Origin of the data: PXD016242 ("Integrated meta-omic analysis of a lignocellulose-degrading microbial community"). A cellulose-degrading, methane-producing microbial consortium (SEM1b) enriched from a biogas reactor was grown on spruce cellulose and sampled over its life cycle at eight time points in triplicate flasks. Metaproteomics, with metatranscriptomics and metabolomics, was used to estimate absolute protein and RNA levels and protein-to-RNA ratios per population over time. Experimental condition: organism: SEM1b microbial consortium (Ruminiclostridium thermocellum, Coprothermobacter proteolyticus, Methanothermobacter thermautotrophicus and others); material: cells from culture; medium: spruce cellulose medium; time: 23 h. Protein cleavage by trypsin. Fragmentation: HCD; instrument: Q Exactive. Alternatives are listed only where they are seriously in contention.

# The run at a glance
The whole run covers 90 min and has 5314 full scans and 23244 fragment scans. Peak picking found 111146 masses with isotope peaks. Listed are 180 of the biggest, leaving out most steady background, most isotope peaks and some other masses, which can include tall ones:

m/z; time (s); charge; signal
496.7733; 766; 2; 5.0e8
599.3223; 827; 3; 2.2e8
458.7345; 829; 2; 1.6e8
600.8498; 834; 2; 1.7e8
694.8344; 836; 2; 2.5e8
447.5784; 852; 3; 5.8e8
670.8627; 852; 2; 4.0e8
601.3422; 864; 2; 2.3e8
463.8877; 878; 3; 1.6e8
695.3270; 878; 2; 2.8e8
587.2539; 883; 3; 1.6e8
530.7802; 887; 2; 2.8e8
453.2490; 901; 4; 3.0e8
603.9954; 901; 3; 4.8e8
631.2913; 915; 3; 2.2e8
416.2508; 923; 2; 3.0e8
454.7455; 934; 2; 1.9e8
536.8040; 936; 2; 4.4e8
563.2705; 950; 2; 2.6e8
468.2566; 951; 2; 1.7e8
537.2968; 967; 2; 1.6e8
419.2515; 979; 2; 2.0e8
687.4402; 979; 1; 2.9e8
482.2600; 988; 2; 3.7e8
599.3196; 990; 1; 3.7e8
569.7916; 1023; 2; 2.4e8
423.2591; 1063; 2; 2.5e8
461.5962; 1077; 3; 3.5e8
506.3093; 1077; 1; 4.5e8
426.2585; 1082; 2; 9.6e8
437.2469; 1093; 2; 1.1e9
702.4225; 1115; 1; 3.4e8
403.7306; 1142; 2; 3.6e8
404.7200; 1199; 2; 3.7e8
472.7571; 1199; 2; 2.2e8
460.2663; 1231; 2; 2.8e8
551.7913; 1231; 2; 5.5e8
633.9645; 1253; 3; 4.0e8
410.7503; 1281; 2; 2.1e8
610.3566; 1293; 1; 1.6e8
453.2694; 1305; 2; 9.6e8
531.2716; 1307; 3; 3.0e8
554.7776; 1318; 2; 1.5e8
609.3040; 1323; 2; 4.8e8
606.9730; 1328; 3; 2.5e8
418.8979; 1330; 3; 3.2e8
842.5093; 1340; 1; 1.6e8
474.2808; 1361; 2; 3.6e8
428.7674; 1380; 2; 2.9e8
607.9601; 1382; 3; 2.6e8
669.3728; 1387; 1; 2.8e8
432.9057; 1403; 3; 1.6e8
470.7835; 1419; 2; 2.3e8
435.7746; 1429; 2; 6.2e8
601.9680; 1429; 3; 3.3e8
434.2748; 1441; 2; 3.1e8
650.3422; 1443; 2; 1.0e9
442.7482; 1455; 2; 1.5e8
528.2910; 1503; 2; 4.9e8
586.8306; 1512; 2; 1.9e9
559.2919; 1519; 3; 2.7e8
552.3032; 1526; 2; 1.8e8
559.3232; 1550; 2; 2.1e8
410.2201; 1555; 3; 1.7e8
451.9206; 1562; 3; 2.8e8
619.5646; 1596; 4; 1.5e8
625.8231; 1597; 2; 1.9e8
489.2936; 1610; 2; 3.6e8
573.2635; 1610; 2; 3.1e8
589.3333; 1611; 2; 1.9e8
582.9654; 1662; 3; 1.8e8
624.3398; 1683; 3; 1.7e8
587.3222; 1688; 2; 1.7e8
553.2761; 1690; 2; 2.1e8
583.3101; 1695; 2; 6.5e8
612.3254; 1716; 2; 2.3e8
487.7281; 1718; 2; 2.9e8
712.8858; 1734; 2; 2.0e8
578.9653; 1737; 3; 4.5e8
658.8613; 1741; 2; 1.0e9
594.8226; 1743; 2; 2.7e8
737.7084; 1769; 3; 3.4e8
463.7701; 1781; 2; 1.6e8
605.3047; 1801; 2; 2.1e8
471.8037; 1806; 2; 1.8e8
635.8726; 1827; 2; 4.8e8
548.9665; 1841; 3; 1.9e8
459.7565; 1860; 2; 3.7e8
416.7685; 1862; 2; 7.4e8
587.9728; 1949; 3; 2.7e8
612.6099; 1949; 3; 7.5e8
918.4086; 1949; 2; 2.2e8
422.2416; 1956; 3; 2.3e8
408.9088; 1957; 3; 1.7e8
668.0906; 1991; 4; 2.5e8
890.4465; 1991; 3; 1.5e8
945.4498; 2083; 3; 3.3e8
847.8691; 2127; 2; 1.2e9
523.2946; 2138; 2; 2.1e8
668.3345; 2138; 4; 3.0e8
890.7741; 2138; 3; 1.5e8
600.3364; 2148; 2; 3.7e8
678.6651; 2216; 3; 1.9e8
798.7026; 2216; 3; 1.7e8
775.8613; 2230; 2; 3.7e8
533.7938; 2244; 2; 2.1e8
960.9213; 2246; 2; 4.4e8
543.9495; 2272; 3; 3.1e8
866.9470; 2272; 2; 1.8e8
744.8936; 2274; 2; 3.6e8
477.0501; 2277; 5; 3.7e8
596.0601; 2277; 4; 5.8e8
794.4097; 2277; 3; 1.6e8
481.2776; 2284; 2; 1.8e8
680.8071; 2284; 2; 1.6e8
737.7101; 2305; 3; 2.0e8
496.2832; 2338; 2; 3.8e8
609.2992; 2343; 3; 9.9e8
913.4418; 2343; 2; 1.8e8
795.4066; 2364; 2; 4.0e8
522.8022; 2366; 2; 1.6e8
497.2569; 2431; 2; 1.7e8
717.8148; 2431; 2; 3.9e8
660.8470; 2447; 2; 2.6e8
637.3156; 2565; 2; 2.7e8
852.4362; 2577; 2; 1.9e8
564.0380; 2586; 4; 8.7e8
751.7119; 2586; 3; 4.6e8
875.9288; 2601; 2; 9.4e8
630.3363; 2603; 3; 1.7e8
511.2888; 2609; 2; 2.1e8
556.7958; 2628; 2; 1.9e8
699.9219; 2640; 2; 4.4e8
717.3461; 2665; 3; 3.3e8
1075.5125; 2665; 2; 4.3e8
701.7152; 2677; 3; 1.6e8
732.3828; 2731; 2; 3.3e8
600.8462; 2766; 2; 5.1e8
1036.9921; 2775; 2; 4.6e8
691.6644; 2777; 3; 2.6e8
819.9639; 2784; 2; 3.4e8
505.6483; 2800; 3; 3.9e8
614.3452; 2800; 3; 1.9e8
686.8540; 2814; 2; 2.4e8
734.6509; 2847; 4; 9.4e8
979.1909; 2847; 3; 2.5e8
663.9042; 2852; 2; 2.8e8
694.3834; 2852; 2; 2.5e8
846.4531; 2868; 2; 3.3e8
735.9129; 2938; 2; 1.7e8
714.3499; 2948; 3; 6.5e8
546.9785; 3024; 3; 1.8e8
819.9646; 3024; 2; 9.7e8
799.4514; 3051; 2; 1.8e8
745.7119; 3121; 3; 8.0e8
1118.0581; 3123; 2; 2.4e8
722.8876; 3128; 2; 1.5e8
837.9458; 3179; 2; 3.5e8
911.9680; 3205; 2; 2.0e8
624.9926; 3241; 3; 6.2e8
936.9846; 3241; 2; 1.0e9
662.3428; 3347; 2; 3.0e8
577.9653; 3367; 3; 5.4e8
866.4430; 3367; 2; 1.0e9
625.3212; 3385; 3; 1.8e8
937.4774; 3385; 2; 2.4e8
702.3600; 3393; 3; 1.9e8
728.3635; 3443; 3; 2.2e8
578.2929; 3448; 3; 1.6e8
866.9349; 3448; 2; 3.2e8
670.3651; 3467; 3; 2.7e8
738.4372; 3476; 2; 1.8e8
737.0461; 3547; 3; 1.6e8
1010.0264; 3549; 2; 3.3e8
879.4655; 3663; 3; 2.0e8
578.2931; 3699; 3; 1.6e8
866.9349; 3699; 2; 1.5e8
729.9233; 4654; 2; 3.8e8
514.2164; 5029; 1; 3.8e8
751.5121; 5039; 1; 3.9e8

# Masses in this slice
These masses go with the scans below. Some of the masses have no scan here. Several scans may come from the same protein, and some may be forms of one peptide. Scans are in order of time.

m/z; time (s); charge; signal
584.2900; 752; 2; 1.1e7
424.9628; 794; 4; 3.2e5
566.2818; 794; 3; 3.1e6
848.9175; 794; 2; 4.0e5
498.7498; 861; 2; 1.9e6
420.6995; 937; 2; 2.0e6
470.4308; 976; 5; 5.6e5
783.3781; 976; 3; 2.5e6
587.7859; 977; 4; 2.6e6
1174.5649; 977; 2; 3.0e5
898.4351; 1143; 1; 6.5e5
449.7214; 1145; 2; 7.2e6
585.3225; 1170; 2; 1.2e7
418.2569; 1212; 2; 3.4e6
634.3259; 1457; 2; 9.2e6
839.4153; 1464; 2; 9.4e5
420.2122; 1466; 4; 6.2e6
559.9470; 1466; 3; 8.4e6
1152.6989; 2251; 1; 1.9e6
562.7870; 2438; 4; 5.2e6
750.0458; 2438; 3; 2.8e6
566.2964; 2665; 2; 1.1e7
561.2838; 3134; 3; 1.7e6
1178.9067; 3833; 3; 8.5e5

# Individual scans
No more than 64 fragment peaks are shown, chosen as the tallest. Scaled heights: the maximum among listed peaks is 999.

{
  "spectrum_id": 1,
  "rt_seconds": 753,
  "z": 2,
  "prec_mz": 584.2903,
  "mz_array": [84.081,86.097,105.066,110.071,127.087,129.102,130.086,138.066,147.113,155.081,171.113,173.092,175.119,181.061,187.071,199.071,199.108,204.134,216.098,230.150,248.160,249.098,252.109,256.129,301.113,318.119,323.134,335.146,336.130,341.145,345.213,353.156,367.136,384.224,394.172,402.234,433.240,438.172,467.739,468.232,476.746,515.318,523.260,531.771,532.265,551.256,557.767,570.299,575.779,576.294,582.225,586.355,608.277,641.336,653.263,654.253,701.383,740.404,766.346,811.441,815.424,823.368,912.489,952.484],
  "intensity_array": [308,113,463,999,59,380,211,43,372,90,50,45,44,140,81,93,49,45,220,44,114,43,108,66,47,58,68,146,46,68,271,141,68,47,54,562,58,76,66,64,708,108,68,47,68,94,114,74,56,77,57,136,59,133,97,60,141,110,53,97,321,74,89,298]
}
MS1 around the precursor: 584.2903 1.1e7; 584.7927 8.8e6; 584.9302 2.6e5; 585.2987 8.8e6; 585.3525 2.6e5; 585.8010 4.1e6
What it could be:
#1 SQHNDALGPTK, 0.99
Protein: Glutamate dehydrogenase (COPRO5265_0158, B5Y6Y1, Coprothermobacter proteolyticus)
Labelled peaks: {"84.081": "K-NH3 immonium", "86.097": "L/I immonium", "110.071": "H immonium", "127.087": "int. GP-CO", "129.102": "y1-H2O", "130.086": "y1-NH3", "147.113": "y1", "155.081": "int. GP", "171.113": "int. LG", "187.071": "int. DA", "199.071": "b2-NH3", "199.108": "int. PT", "216.098": "b2", "230.150": "y2-H2O", "248.160": "y2", "252.109": "int. HN", "256.129": "int. GPT", "301.113": "int. NDA", "335.146": "b3-H2O", "336.130": "b3-NH3", "345.213": "y3", "353.156": "b3", "367.136": "int. HND", "384.224": "y4-H2O", "402.234": "y4", "438.172": "int. HNDA", "467.739": "y9-H2O++", "468.232": "y9-NH3++", "476.746": "y9++", "515.318": "y5", "531.771": "y10-H2O++", "532.265": "y10-NH3++", "575.779": "p-NH3++", "582.225": "b5", "586.355": "y6", "653.263": "b6", "701.383": "y7", "766.346": "b7", "815.424": "y8", "823.368": "b8", "952.484": "y9"}

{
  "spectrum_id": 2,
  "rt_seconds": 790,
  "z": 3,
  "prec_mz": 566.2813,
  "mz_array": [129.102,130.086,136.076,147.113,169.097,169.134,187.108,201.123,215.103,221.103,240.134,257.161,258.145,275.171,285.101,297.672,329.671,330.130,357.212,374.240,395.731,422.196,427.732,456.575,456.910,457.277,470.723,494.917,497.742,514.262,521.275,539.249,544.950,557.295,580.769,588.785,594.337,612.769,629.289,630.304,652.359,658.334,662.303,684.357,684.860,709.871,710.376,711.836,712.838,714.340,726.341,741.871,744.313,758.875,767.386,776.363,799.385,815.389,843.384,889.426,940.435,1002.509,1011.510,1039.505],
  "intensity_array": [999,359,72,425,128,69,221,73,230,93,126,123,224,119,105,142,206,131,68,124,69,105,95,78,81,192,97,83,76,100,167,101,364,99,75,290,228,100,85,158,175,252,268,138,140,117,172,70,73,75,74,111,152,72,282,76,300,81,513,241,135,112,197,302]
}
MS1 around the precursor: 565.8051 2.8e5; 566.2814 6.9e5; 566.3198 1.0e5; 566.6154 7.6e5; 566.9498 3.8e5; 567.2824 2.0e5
What it could be:
#1 VDDVREEPVHM(+15.99)VQK, 0.99
Protein: CRISPR-associated RAMP protein Csx10 (Cthe_2053, A3DH31, Acetivibrio thermocellus)
Labelled peaks: {"129.102": "y1-H2O", "130.086": "y1-NH3", "147.113": "y1", "187.108": "a2", "215.103": "b2", "257.161": "y2-H2O", "258.145": "y2-NH3", "275.171": "y2", "285.101": "int. HM(+15.99)", "297.672": "y5-CH4SO++", "329.671": "y5++", "330.130": "b3", "357.212": "y3-NH3", "374.240": "y3", "395.731": "y7-CH4SO++", "422.196": "b7++", "427.732": "y7++", "456.575": "y11+++", "456.910": "y11+++ isotope", "457.277": "y4-CH4SO", "470.723": "b8++", "494.917": "y12+++", "514.262": "int. VREE", "521.275": "y4", "544.950": "p-CH4SO+++", "588.785": "b10++", "594.337": "y5-CH4SO", "652.359": "y11-CH4SO++", "658.334": "y5", "662.303": "b11++", "684.357": "y11++", "684.860": "y11++ isotope", "709.871": "y12-CH4SO++", "710.376": "y12-CH4SO++ isotope", "711.836": "b12++", "714.340": "b6", "741.871": "y12++", "767.386": "y13-CH4SO++", "799.385": "y13++", "815.389": "a7", "843.384": "b7", "940.435": "b8", "1011.510": "a9", "1039.505": "b9"}

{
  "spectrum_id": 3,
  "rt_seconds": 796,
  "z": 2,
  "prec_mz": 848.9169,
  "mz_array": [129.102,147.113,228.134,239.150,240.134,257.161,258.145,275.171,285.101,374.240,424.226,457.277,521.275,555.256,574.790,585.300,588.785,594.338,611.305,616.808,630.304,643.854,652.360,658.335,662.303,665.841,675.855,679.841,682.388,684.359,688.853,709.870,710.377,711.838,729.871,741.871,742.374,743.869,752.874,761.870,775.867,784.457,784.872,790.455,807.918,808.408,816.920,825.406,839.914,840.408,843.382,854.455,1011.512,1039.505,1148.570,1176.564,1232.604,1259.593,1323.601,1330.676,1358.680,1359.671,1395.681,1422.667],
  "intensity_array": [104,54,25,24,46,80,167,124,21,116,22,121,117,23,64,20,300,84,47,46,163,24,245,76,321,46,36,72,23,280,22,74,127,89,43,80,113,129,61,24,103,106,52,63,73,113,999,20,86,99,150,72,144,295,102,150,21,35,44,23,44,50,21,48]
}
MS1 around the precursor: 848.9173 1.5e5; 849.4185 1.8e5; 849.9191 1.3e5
Same neutral mass as scan 2, at another charge and at about the same time. Recurring here: that scan's b12++, y1, y2, y3, y4, y5, y11++ and y12++.
What it could be:
#1 VDDVREEPVHM(+15.99)VQK, 0.90
Protein: CRISPR-associated RAMP protein Csx10 (Cthe_2053, A3DH31, Acetivibrio thermocellus)
Labelled peaks: {"129.102": "y1-H2O", "147.113": "y1", "228.134": "int. VQ", "257.161": "y2-H2O", "258.145": "y2-NH3", "275.171": "y2", "285.101": "int. HM(+15.99)", "374.240": "y3", "457.277": "y4-CH4SO", "521.275": "y4", "585.300": "b5", "588.785": "b10++", "594.338": "y5-CH4SO", "652.360": "y11-CH4SO++", "658.335": "y5", "662.303": "b11++", "684.359": "y11++", "709.870": "y12-CH4SO++", "710.377": "y12-CH4SO++ isotope", "711.838": "b12++", "741.871": "y12++", "742.374": "y12++ isotope", "775.867": "b13++", "790.455": "y7-CH4SO", "816.920": "p-CH4SO++", "839.914": "p-H2O++", "840.408": "p-NH3++", "843.382": "b7", "854.455": "y7", "1011.512": "a9", "1039.505": "b9", "1148.570": "a10", "1176.564": "b10", "1259.593": "b11-CH4SO", "1323.601": "b11", "1422.667": "b12"}

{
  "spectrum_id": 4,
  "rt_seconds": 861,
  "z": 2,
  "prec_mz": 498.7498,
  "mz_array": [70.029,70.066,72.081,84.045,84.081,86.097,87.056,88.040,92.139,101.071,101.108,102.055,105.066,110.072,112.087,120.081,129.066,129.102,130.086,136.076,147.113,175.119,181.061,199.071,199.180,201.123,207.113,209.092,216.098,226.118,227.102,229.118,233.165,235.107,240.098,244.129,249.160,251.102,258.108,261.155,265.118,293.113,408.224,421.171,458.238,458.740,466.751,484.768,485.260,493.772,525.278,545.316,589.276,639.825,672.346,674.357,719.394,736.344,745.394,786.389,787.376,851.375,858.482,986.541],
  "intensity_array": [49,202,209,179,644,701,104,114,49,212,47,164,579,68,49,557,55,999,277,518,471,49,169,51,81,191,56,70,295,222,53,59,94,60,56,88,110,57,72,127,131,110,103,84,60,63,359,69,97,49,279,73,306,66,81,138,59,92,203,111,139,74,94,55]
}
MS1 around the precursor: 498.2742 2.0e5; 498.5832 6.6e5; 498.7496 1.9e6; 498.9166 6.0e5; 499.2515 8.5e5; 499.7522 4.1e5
What it could be:
#1 RLGM(+15.99)DFNK, 0.90
Protein: Glutamate dehydrogenase (COPRO5265_0158, B5Y6Y1, Coprothermobacter proteolyticus)
Labelled peaks: {"84.081": "K-NH3 immonium", "86.097": "L/I immonium", "87.056": "N immonium", "88.040": "D immonium", "101.108": "K immonium", "112.087": "R-NH3 immonium", "120.081": "F immonium", "129.102": "y1-H2O", "130.086": "y1-NH3", "147.113": "y1", "244.129": "y2-NH3", "261.155": "y2", "408.224": "y3", "466.751": "p-CH4SO++", "525.278": "b5-CH4SO", "589.276": "b5", "672.346": "b6-CH4SO", "736.344": "b6", "786.389": "b7-CH4SO"}

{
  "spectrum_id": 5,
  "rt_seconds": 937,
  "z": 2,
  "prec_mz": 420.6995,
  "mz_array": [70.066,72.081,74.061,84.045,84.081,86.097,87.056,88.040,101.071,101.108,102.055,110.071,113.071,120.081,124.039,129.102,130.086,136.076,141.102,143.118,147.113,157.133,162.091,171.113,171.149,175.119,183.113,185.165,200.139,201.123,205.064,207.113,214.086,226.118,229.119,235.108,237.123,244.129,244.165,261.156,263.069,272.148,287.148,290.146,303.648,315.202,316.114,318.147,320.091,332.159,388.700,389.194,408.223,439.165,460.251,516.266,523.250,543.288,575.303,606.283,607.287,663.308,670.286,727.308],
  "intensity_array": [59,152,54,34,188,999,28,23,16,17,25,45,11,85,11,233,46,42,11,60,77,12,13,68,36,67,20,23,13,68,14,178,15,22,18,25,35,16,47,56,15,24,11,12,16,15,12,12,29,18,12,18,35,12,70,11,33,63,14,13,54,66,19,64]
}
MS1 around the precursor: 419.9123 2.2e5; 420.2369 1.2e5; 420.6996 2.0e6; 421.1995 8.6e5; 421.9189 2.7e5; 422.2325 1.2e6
Compared with scan 4, this peptide measures about 156.10 Da lighter. Recurring here: scan 4's y1, y2 and y3.
What it could be:
#1 LGM(+15.99)DFNK, 0.99
Protein: Glutamate dehydrogenase (COPRO5265_0158, B5Y6Y1, Coprothermobacter proteolyticus)
Labelled peaks: {"84.081": "K-NH3 immonium", "86.097": "L/I immonium", "87.056": "N immonium", "88.040": "D immonium", "101.108": "K immonium", "120.081": "F immonium", "129.102": "y1-H2O", "130.086": "y1-NH3", "143.118": "a2", "147.113": "y1", "171.113": "b2", "205.064": "int. GM(+15.99)", "244.129": "y2-NH3", "261.156": "y2", "263.069": "int. M(+15.99)D", "318.147": "b3", "320.091": "int. GM(+15.99)D", "388.700": "p-CH4SO++", "408.223": "y3", "523.250": "y4", "606.283": "y5-CH4SO", "663.308": "y6-CH4SO", "670.286": "y5", "727.308": "y6"}

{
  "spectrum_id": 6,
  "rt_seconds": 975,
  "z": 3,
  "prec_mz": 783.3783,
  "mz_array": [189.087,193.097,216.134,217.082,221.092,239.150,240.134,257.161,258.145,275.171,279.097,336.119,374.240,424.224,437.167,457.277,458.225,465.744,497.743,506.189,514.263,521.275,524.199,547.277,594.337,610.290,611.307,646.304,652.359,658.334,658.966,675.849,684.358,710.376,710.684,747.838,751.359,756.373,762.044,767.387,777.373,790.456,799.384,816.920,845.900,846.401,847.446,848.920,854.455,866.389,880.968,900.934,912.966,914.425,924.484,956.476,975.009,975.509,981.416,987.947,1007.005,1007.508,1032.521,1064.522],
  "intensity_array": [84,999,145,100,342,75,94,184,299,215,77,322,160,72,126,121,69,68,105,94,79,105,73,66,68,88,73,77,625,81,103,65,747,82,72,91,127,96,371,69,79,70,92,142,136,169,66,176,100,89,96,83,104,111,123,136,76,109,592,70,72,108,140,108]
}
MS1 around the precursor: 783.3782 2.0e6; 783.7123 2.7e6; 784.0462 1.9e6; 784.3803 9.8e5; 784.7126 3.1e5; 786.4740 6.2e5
Against scan 2, the neutral mass is about 651.29 Da heavier. The peaks in common include scan 2's y2, y3, y4, y5, y11++ and y13++. Shifted by that mass, divided by the ion's charge: scan 2's b2 to 866.389 (b8 here), b3 to 981.416 (b9 here), b7++ to 747.838 (b13++ here), b10++ to 914.425 (b16++ here), b11++ to 987.947 (b17++ here).
What it could be:
#1 GYDTSKVDDVREEPVHM(+15.99)VQK, 0.99
Protein: CRISPR-associated RAMP protein Csx10 (Cthe_2053, A3DH31, Acetivibrio thermocellus)
Labelled peaks: {"189.087": "int. TS", "193.097": "a2", "216.134": "int. SK", "217.082": "int. DT", "221.092": "b2", "257.161": "y2-H2O", "258.145": "y2-NH3", "275.171": "y2", "279.097": "int. YD", "336.119": "b3", "374.240": "y3", "437.167": "b4", "457.277": "y4-CH4SO", "458.225": "int. KVDD", "506.189": "b5-H2O", "514.263": "int. VREE", "521.275": "y4", "524.199": "b5", "594.337": "y5-CH4SO", "652.359": "y11-CH4SO++", "658.334": "y5", "675.849": "y11-NH3++", "684.358": "y11++", "747.838": "b13++", "751.359": "b7", "762.044": "p-CH4SO+++", "767.387": "y13-CH4SO++", "777.373": "p-H2O+++", "790.456": "y7-CH4SO", "799.384": "y13++", "816.920": "y14-CH4SO++", "845.900": "b15++", "846.401": "b15++ isotope", "848.920": "y14++", "854.455": "y7", "866.389": "b8", "880.968": "y15-CH4SO++", "912.966": "y15++", "914.425": "b16++", "924.484": "y16-CH4SO++", "956.476": "y16++", "975.009": "y17-CH4SO++", "975.509": "y17-CH4SO++ isotope", "981.416": "b9", "987.947": "b17++", "1007.005": "y17++", "1007.508": "y17++ isotope", "1032.521": "y18-CH4SO++", "1064.522": "y18++"}

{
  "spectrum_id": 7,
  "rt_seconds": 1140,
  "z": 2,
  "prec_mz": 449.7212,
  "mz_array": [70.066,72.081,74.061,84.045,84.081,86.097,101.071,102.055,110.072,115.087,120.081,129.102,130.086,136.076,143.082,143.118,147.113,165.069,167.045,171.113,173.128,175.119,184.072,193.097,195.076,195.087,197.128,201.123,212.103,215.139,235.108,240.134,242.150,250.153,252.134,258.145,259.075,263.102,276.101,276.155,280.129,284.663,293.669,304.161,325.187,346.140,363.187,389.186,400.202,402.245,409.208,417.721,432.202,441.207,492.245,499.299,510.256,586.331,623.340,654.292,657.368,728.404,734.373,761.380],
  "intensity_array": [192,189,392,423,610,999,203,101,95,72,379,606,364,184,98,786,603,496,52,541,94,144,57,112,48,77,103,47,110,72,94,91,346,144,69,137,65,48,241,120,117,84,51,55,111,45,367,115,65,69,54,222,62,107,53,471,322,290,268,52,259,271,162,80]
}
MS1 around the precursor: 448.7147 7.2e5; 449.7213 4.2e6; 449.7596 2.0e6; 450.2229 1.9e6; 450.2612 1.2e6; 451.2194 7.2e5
What it could be:
#1 M(+15.99)QLFSEK, 0.99
Protein: CRISPR-associated RAMP protein Csx10 (Cthe_2053, A3DH31, Acetivibrio thermocellus)
Labelled peaks: {"84.045": "E-H2O immonium", "84.081": "K-NH3 immonium", "86.097": "L/I immonium", "101.071": "Q immonium", "102.055": "E immonium", "120.081": "F immonium", "129.102": "y1-H2O", "130.086": "y1-NH3", "147.113": "y1", "212.103": "b2-CH4SO", "258.145": "y2-H2O", "259.075": "b2-NH3", "276.101": "b2", "276.155": "y2", "325.187": "b3-CH4SO", "363.187": "y3", "389.186": "b3", "417.721": "p-CH4SO++", "441.207": "p-NH3++", "492.245": "y4-H2O", "510.256": "y4", "623.340": "y5", "734.373": "y6-NH3"}

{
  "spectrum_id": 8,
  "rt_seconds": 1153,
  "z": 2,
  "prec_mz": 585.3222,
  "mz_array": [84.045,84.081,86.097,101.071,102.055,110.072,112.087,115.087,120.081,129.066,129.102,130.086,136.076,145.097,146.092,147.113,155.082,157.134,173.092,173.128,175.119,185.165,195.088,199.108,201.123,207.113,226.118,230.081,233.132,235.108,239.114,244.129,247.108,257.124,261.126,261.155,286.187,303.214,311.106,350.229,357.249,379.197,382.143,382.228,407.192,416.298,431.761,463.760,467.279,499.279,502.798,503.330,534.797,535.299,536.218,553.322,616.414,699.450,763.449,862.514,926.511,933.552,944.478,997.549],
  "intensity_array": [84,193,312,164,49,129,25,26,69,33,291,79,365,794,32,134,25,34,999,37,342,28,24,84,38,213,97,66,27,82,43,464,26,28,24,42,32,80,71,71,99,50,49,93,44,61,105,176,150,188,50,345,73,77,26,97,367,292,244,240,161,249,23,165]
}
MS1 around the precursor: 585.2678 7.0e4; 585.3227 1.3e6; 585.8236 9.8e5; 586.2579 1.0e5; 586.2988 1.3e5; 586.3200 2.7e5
What it could be:
#1 TAAYM(+15.99)ISIKR, 0.99
Protein: Glutamate dehydrogenase (COPRO5265_0158, B5Y6Y1, Coprothermobacter proteolyticus)
Labelled peaks: {"84.081": "K-NH3 immonium", "86.097": "L/I immonium", "112.087": "R-NH3 immonium", "136.076": "Y immonium", "145.097": "a2", "155.082": "b2-H2O", "173.092": "b2", "173.128": "int. IS-CO", "175.119": "y1", "201.123": "int. IS", "207.113": "int. AY-CO", "226.118": "b3-H2O", "233.132": "int. M(+15.99)I-CO", "235.108": "int. AY", "244.129": "b3", "261.126": "int. M(+15.99)I", "286.187": "y2-NH3", "303.214": "y2", "311.106": "int. YM(+15.99)", "350.229": "y6-CH4SO++", "379.197": "a4", "382.143": "int. AYM(+15.99)", "382.228": "y6++", "407.192": "b4", "416.298": "y3", "431.761": "y7-CH4SO++", "463.760": "y7++", "467.279": "y8-CH4SO++", "499.279": "y8++", "502.798": "y9-CH4SO++", "503.330": "y4", "534.797": "y9++", "535.299": "y9++ isotope", "536.218": "b5-H2O", "553.322": "p-CH4SO++", "616.414": "y5", "699.450": "y6-CH4SO", "763.449": "y6", "862.514": "y7-CH4SO", "926.511": "y7", "933.552": "y8-CH4SO", "997.549": "y8"}

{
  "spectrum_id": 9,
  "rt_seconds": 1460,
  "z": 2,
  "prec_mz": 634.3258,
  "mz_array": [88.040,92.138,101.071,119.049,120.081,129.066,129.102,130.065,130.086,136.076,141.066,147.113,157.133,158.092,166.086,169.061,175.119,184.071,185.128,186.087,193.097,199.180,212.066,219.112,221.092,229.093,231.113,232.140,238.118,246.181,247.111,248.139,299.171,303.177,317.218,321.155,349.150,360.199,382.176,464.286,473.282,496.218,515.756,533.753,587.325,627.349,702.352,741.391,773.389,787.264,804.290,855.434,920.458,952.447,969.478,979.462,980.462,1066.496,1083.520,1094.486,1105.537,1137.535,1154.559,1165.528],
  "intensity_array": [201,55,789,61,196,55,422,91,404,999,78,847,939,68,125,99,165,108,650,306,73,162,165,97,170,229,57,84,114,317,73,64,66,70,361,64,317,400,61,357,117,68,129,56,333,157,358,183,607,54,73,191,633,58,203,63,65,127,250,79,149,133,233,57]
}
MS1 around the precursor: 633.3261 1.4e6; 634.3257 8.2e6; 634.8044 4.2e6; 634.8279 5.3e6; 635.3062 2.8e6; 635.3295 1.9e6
What it could be:
#1 IANNNNYFAVK, 0.99
Protein: CRISPR-associated RAMP protein Csx10 (Cthe_2053, A3DH31, Acetivibrio thermocellus)
Labelled peaks: {"120.081": "F immonium", "129.102": "y1-H2O", "130.086": "y1-NH3", "136.076": "Y immonium", "147.113": "y1", "157.133": "a2", "158.092": "int. AN-CO", "185.128": "b2", "186.087": "int. AN", "219.112": "int. FA", "229.093": "int. NN", "246.181": "y2", "299.171": "b3", "317.218": "y3", "382.176": "int. YFA", "464.286": "y4", "533.753": "y9-NH3++", "627.349": "y5", "741.391": "y6", "855.434": "y7", "952.447": "y8-NH3", "969.478": "y8", "1066.496": "y9-NH3", "1083.520": "y9", "1137.535": "y10-NH3", "1154.559": "y10"}
Probable co-eluting peptide: YGQFADNIGAGR (2+), giving y1 175.119, b2 221.092, y2 232.140, y3 303.177, b3 349.150, y4 360.199, y5 473.282, b4 496.218, y6 587.325, y7 702.352, y8 773.389, y9 920.458, b11 1094.486, y11 1105.537

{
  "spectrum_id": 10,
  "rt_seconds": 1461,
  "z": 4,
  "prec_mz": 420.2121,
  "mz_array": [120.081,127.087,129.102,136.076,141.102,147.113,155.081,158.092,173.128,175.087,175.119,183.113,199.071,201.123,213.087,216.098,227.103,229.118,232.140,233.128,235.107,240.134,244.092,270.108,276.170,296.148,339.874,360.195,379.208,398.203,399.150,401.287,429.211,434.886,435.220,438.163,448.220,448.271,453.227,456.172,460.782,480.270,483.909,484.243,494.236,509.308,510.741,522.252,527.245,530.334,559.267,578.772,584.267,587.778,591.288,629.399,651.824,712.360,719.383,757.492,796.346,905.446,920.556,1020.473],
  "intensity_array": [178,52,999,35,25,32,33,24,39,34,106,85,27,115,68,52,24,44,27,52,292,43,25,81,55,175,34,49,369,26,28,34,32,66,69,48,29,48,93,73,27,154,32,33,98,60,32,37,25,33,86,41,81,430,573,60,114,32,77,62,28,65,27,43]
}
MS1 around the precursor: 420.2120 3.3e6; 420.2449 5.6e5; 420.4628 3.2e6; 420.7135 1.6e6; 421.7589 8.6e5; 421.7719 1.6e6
What it could be:
#1 LDFKGPDGEKPDFGR, 0.99
Protein: CRISPR-associated RAMP protein Csx10 (Cthe_2053, A3DH31, Acetivibrio thermocellus)
Labelled peaks: {"120.081": "F immonium", "127.087": "int. GP-CO", "155.081": "int. GP", "158.092": "y1-NH3", "175.119": "y1", "201.123": "a2", "213.087": "int. PD", "229.118": "b2", "232.140": "y2", "270.108": "int. GPD", "276.170": "int. FK", "296.148": "y5++", "360.195": "y6++", "379.208": "y3", "398.203": "int. KGPD", "399.150": "int. PDGE", "434.886": "y12+++", "435.220": "y12+++ isotope", "448.220": "int. DFKG", "453.227": "y8++", "483.909": "y13+++", "484.243": "y13+++ isotope", "494.236": "y4", "510.741": "y9++", "522.252": "y14+++", "527.245": "int. PDGEK", "559.267": "y10++", "578.772": "y11-H2O++", "587.778": "y11++", "591.288": "y5", "651.824": "y12++", "719.383": "y6", "905.446": "y8", "1020.473": "y9"}

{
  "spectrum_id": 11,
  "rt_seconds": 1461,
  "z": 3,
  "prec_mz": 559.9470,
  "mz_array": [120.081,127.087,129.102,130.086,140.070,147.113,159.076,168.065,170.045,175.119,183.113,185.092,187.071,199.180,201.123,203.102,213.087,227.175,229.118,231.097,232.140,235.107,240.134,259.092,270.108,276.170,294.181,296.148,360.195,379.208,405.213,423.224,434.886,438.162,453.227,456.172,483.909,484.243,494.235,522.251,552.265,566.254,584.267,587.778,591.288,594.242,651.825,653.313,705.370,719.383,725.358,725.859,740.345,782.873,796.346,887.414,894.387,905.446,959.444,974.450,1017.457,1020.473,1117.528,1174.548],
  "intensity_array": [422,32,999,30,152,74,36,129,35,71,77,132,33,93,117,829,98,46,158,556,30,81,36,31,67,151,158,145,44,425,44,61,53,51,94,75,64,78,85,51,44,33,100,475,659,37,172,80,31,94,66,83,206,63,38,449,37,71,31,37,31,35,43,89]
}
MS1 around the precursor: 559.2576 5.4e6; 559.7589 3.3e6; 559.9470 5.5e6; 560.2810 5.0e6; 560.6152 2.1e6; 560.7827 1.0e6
The same neutral mass as scan 10, in a different charge state and at about the same time. Recurring here: that scan's y8, y8++, y9, y11++, y12++, y12+++, y13+++ and y14+++.
What it could be:
#1 LDFKGPDGEKPDFGR, 0.99
Protein: CRISPR-associated RAMP protein Csx10 (Cthe_2053, A3DH31, Acetivibrio thermocellus)
Labelled peaks: {"120.081": "F immonium", "175.119": "y1", "201.123": "a2", "229.118": "b2", "232.140": "y2", "270.108": "int. GPD", "296.148": "y5++", "360.195": "y6++", "379.208": "y3", "434.886": "y12+++", "453.227": "y8++", "483.909": "y13+++", "484.243": "y13+++ isotope", "494.235": "y4", "522.251": "y14+++", "587.778": "y11++", "591.288": "y5", "651.825": "y12++", "719.383": "y6", "725.358": "y13++", "725.859": "y13++ isotope", "782.873": "y14++", "905.446": "y8", "959.444": "b9", "1020.473": "y9", "1117.528": "y10", "1174.548": "y11"}

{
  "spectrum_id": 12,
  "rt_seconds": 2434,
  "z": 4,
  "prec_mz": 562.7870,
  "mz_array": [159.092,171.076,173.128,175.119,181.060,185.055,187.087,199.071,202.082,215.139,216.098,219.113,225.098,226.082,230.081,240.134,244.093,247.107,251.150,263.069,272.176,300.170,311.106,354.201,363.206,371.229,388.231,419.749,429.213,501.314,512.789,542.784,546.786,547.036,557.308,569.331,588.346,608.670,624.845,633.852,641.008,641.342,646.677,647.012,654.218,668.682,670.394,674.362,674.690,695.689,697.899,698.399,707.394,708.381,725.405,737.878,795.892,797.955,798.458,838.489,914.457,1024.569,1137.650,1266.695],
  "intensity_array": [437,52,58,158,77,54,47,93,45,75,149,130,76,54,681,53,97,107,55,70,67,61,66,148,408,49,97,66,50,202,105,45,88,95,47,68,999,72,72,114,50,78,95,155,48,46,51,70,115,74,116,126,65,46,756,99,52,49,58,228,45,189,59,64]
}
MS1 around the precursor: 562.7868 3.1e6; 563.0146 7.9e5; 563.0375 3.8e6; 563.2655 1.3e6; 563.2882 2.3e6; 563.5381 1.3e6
What it could be:
#1 YM(+15.99)DNNSLKEIWLHSLNVR, 0.99
Protein: CRISPR-associated RAMP protein Csx10 (Cthe_2053, A3DH31, Acetivibrio thermocellus)
Labelled peaks: {"159.092": "W immonium", "175.119": "y1", "202.082": "int. NS", "225.098": "int. HS", "247.107": "b2-CH4SO", "251.150": "int. LH", "263.069": "int. M(+15.99)D", "272.176": "int. IW-CO", "300.170": "int. IW", "311.106": "b2", "354.201": "y6-H2O++", "363.206": "y6++", "371.229": "int. LKE", "388.231": "y3", "419.749": "y7++", "429.213": "int. EIW", "501.314": "y4", "512.789": "y8++", "546.786": "p-CH4SO++++", "547.036": "p-CH4SO++++ isotope", "557.308": "int. KEIW", "569.331": "y9++", "588.346": "y5", "624.845": "y10-H2O++", "633.852": "y10++", "646.677": "y16+++", "647.012": "y16+++ isotope", "654.218": "b5", "695.689": "y17+++", "697.899": "y11++", "698.399": "y11++ isotope", "707.394": "y6-H2O", "708.381": "y6-NH3", "725.405": "y6", "797.955": "y13++", "798.458": "y13++ isotope", "838.489": "y7", "1024.569": "y8", "1137.650": "y9", "1266.695": "y10"}

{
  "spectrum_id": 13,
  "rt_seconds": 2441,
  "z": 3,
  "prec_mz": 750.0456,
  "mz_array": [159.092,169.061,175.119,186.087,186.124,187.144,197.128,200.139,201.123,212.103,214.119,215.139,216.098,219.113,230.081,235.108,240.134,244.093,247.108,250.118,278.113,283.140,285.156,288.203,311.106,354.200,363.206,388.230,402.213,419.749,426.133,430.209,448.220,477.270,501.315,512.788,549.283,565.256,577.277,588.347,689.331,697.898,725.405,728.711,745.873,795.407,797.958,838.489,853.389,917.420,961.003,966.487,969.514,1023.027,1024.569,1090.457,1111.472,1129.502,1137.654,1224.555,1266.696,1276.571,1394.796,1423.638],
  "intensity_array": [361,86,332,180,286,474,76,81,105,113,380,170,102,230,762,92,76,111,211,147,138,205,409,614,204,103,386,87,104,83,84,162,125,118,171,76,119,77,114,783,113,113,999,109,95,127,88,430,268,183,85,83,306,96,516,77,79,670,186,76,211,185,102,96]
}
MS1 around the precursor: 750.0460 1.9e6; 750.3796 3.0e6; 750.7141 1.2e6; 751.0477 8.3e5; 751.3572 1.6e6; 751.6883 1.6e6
Same neutral mass as scan 12, in a different charge state and at about the same time. The peaks in common include that scan's y7, y7++, y8, y8++, y9, y10, y11++ and y13++.
What it could be:
#1 YM(+15.99)DNNSLKEIWLHSLNVR, 0.99
Protein: CRISPR-associated RAMP protein Csx10 (Cthe_2053, A3DH31, Acetivibrio thermocellus)
Labelled peaks: {"159.092": "W immonium", "175.119": "y1", "186.124": "int. NV-CO", "201.123": "int. SL", "214.119": "int. NV", "247.108": "b2-CH4SO", "311.106": "b2", "354.200": "y6-H2O++", "363.206": "y6++", "388.230": "y3", "419.749": "y7++", "426.133": "b3", "501.315": "y4", "512.788": "y8++", "588.347": "y5", "697.898": "y11++", "725.405": "y6", "728.711": "p-CH4SO+++", "797.958": "y13++", "838.489": "y7", "961.003": "y16-NH3++", "969.514": "y16++", "1024.569": "y8", "1111.472": "b9", "1137.654": "y9", "1224.555": "b10", "1266.696": "y10", "1394.796": "y11"}

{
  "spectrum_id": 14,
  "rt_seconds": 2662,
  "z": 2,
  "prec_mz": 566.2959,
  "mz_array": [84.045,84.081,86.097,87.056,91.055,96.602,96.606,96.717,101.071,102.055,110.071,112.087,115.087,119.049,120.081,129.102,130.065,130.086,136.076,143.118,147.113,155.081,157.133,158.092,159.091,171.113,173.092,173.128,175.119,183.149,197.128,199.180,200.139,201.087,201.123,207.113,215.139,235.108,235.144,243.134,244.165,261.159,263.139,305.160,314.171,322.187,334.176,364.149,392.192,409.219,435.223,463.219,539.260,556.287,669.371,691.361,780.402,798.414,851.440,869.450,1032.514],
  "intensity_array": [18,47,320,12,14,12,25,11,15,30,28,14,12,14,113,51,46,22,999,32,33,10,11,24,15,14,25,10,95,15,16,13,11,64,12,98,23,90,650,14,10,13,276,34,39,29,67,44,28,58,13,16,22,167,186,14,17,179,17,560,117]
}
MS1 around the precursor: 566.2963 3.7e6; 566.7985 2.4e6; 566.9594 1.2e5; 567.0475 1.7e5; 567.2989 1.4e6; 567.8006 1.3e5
What it could be:
#1 VYAEIFSFR, 0.99
Protein: CRISPR-associated RAMP protein Csx10 (Cthe_2053, A3DH31, Acetivibrio thermocellus)
Labelled peaks: {"84.045": "E-H2O immonium", "86.097": "L/I immonium", "102.055": "E immonium", "112.087": "R-NH3 immonium", "120.081": "F immonium", "136.076": "Y immonium", "158.092": "y1-NH3", "173.092": "int. AE-CO", "175.119": "y1", "201.087": "int. AE", "207.113": "int. YA-CO", "215.139": "int. EI-CO", "235.108": "int. YA", "235.144": "a2", "243.134": "int. EI", "261.159": "int. IF", "263.139": "b2", "305.160": "y2-NH3", "314.171": "int. AEI", "322.187": "y2", "334.176": "b3", "364.149": "int. YAE", "392.192": "y3-NH3", "409.219": "y3", "435.223": "a4", "463.219": "b4", "539.260": "y4-NH3", "556.287": "y4", "669.371": "y5", "780.402": "y6-H2O", "798.414": "y6", "851.440": "y7-H2O", "869.450": "y7", "1032.514": "y8"}

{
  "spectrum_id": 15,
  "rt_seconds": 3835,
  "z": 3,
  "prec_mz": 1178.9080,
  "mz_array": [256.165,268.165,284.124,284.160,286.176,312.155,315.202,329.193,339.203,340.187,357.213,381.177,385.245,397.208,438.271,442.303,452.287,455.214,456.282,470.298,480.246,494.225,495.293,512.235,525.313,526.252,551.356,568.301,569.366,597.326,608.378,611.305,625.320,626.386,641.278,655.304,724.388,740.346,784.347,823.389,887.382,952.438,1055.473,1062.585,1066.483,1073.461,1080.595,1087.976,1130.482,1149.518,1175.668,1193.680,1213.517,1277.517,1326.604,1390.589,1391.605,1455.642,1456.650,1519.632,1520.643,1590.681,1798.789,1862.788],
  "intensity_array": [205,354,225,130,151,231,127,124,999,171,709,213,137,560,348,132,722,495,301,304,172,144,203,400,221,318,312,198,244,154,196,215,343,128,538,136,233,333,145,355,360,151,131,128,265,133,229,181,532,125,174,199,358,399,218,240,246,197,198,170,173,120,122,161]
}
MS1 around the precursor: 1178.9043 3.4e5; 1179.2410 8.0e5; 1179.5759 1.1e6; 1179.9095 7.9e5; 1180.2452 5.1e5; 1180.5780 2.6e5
What it could be:
#1 AIATIVGPELDIPAPDVGTN(+0.98)AEIMAWM(+15.99)VDEYSK as its M+1 isotope, 0.75
#2 AIATIVGPELDIPAPDVGTNAEIMAWM(+15.99)VDEYSK as its M+2 isotope, 0.10
Protein: Glutamate dehydrogenase (COPRO5265_0158, B5Y6Y1, Coprothermobacter proteolyticus)
Labelled peaks (best match): {"256.165": "b3", "268.165": "int. IAT-H2O", "284.124": "int. GPE", "286.176": "int. IAT", "312.155": "int. PDV", "339.203": "b4-H2O", "340.187": "int. PEL", "357.213": "b4", "381.177": "int. PAPD", "385.245": "int. ATIV", "397.208": "y3", "442.303": "a5", "452.287": "b5-H2O", "455.214": "int. PELD", "470.298": "b5", "480.246": "int. PAPDV", "526.252": "y4", "551.356": "b6-H2O", "568.301": "int. PELDI", "569.366": "b6", "608.378": "b7-H2O", "626.386": "b7", "641.278": "y5", "740.346": "y6", "823.389": "y7-CH4SO", "887.382": "y7", "1062.585": "b11-H2O", "1073.461": "y8", "1080.595": "b11", "1175.668": "b12-H2O", "1193.680": "b12"}

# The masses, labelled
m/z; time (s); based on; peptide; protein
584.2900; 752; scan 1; SQHNDALGPTK; Glutamate dehydrogenase (B5Y6Y1)
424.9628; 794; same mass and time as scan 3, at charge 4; VDDVREEPVHM(+15.99)VQK; CRISPR-associated RAMP protein Csx10 (A3DH31)
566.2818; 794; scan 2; VDDVREEPVHM(+15.99)VQK; CRISPR-associated RAMP protein Csx10 (A3DH31)
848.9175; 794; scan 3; VDDVREEPVHM(+15.99)VQK; CRISPR-associated RAMP protein Csx10 (A3DH31)
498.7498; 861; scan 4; RLGM(+15.99)DFNK; Glutamate dehydrogenase (B5Y6Y1)
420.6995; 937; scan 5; LGM(+15.99)DFNK; Glutamate dehydrogenase (B5Y6Y1)
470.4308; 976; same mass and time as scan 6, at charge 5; GYDTSKVDDVREEPVHM(+15.99)VQK; CRISPR-associated RAMP protein Csx10 (A3DH31)
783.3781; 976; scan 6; GYDTSKVDDVREEPVHM(+15.99)VQK; CRISPR-associated RAMP protein Csx10 (A3DH31)
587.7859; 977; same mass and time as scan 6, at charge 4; GYDTSKVDDVREEPVHM(+15.99)VQK; CRISPR-associated RAMP protein Csx10 (A3DH31)
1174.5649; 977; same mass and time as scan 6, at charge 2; GYDTSKVDDVREEPVHM(+15.99)VQK; CRISPR-associated RAMP protein Csx10 (A3DH31)
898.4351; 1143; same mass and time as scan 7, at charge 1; M(+15.99)QLFSEK; CRISPR-associated RAMP protein Csx10 (A3DH31)
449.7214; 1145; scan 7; M(+15.99)QLFSEK; CRISPR-associated RAMP protein Csx10 (A3DH31)
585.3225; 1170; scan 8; TAAYM(+15.99)ISIKR; Glutamate dehydrogenase (B5Y6Y1)
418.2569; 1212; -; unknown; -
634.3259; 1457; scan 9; IANNNNYFAVK; CRISPR-associated RAMP protein Csx10 (A3DH31)
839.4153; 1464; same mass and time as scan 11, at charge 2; LDFKGPDGEKPDFGR; CRISPR-associated RAMP protein Csx10 (A3DH31)
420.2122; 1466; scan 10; LDFKGPDGEKPDFGR; CRISPR-associated RAMP protein Csx10 (A3DH31)
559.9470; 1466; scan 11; LDFKGPDGEKPDFGR; CRISPR-associated RAMP protein Csx10 (A3DH31)
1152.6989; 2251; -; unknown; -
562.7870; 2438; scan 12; YM(+15.99)DNNSLKEIWLHSLNVR; CRISPR-associated RAMP protein Csx10 (A3DH31)
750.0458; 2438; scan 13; YM(+15.99)DNNSLKEIWLHSLNVR; CRISPR-associated RAMP protein Csx10 (A3DH31)
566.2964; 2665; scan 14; VYAEIFSFR; CRISPR-associated RAMP protein Csx10 (A3DH31)
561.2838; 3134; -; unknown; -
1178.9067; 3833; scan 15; AIATIVGPELDIPAPDVGTN(+0.98)AEIMAWM(+15.99)VDEYSK as its M+1 isotope (uncertain); Glutamate dehydrogenase (B5Y6Y1)

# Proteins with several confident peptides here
- Scans 1, 4, 5, 8 and 15: 5 peptides of Glutamate dehydrogenase (COPRO5265_0158, B5Y6Y1, Coprothermobacter proteolyticus). These scans cover residues 61-71, 132-164, 205-212 and 396-405 of its 416 residues.
- Scans 2, 3, 6, 7, 9, 10, 11, 12, 13 and 14: 7 peptides of CRISPR-associated RAMP protein Csx10 (Cthe_2053, A3DH31, Acetivibrio thermocellus). These scans cover residues 267-273, 280-290, 297-329 and 342-370 of its 415 residues.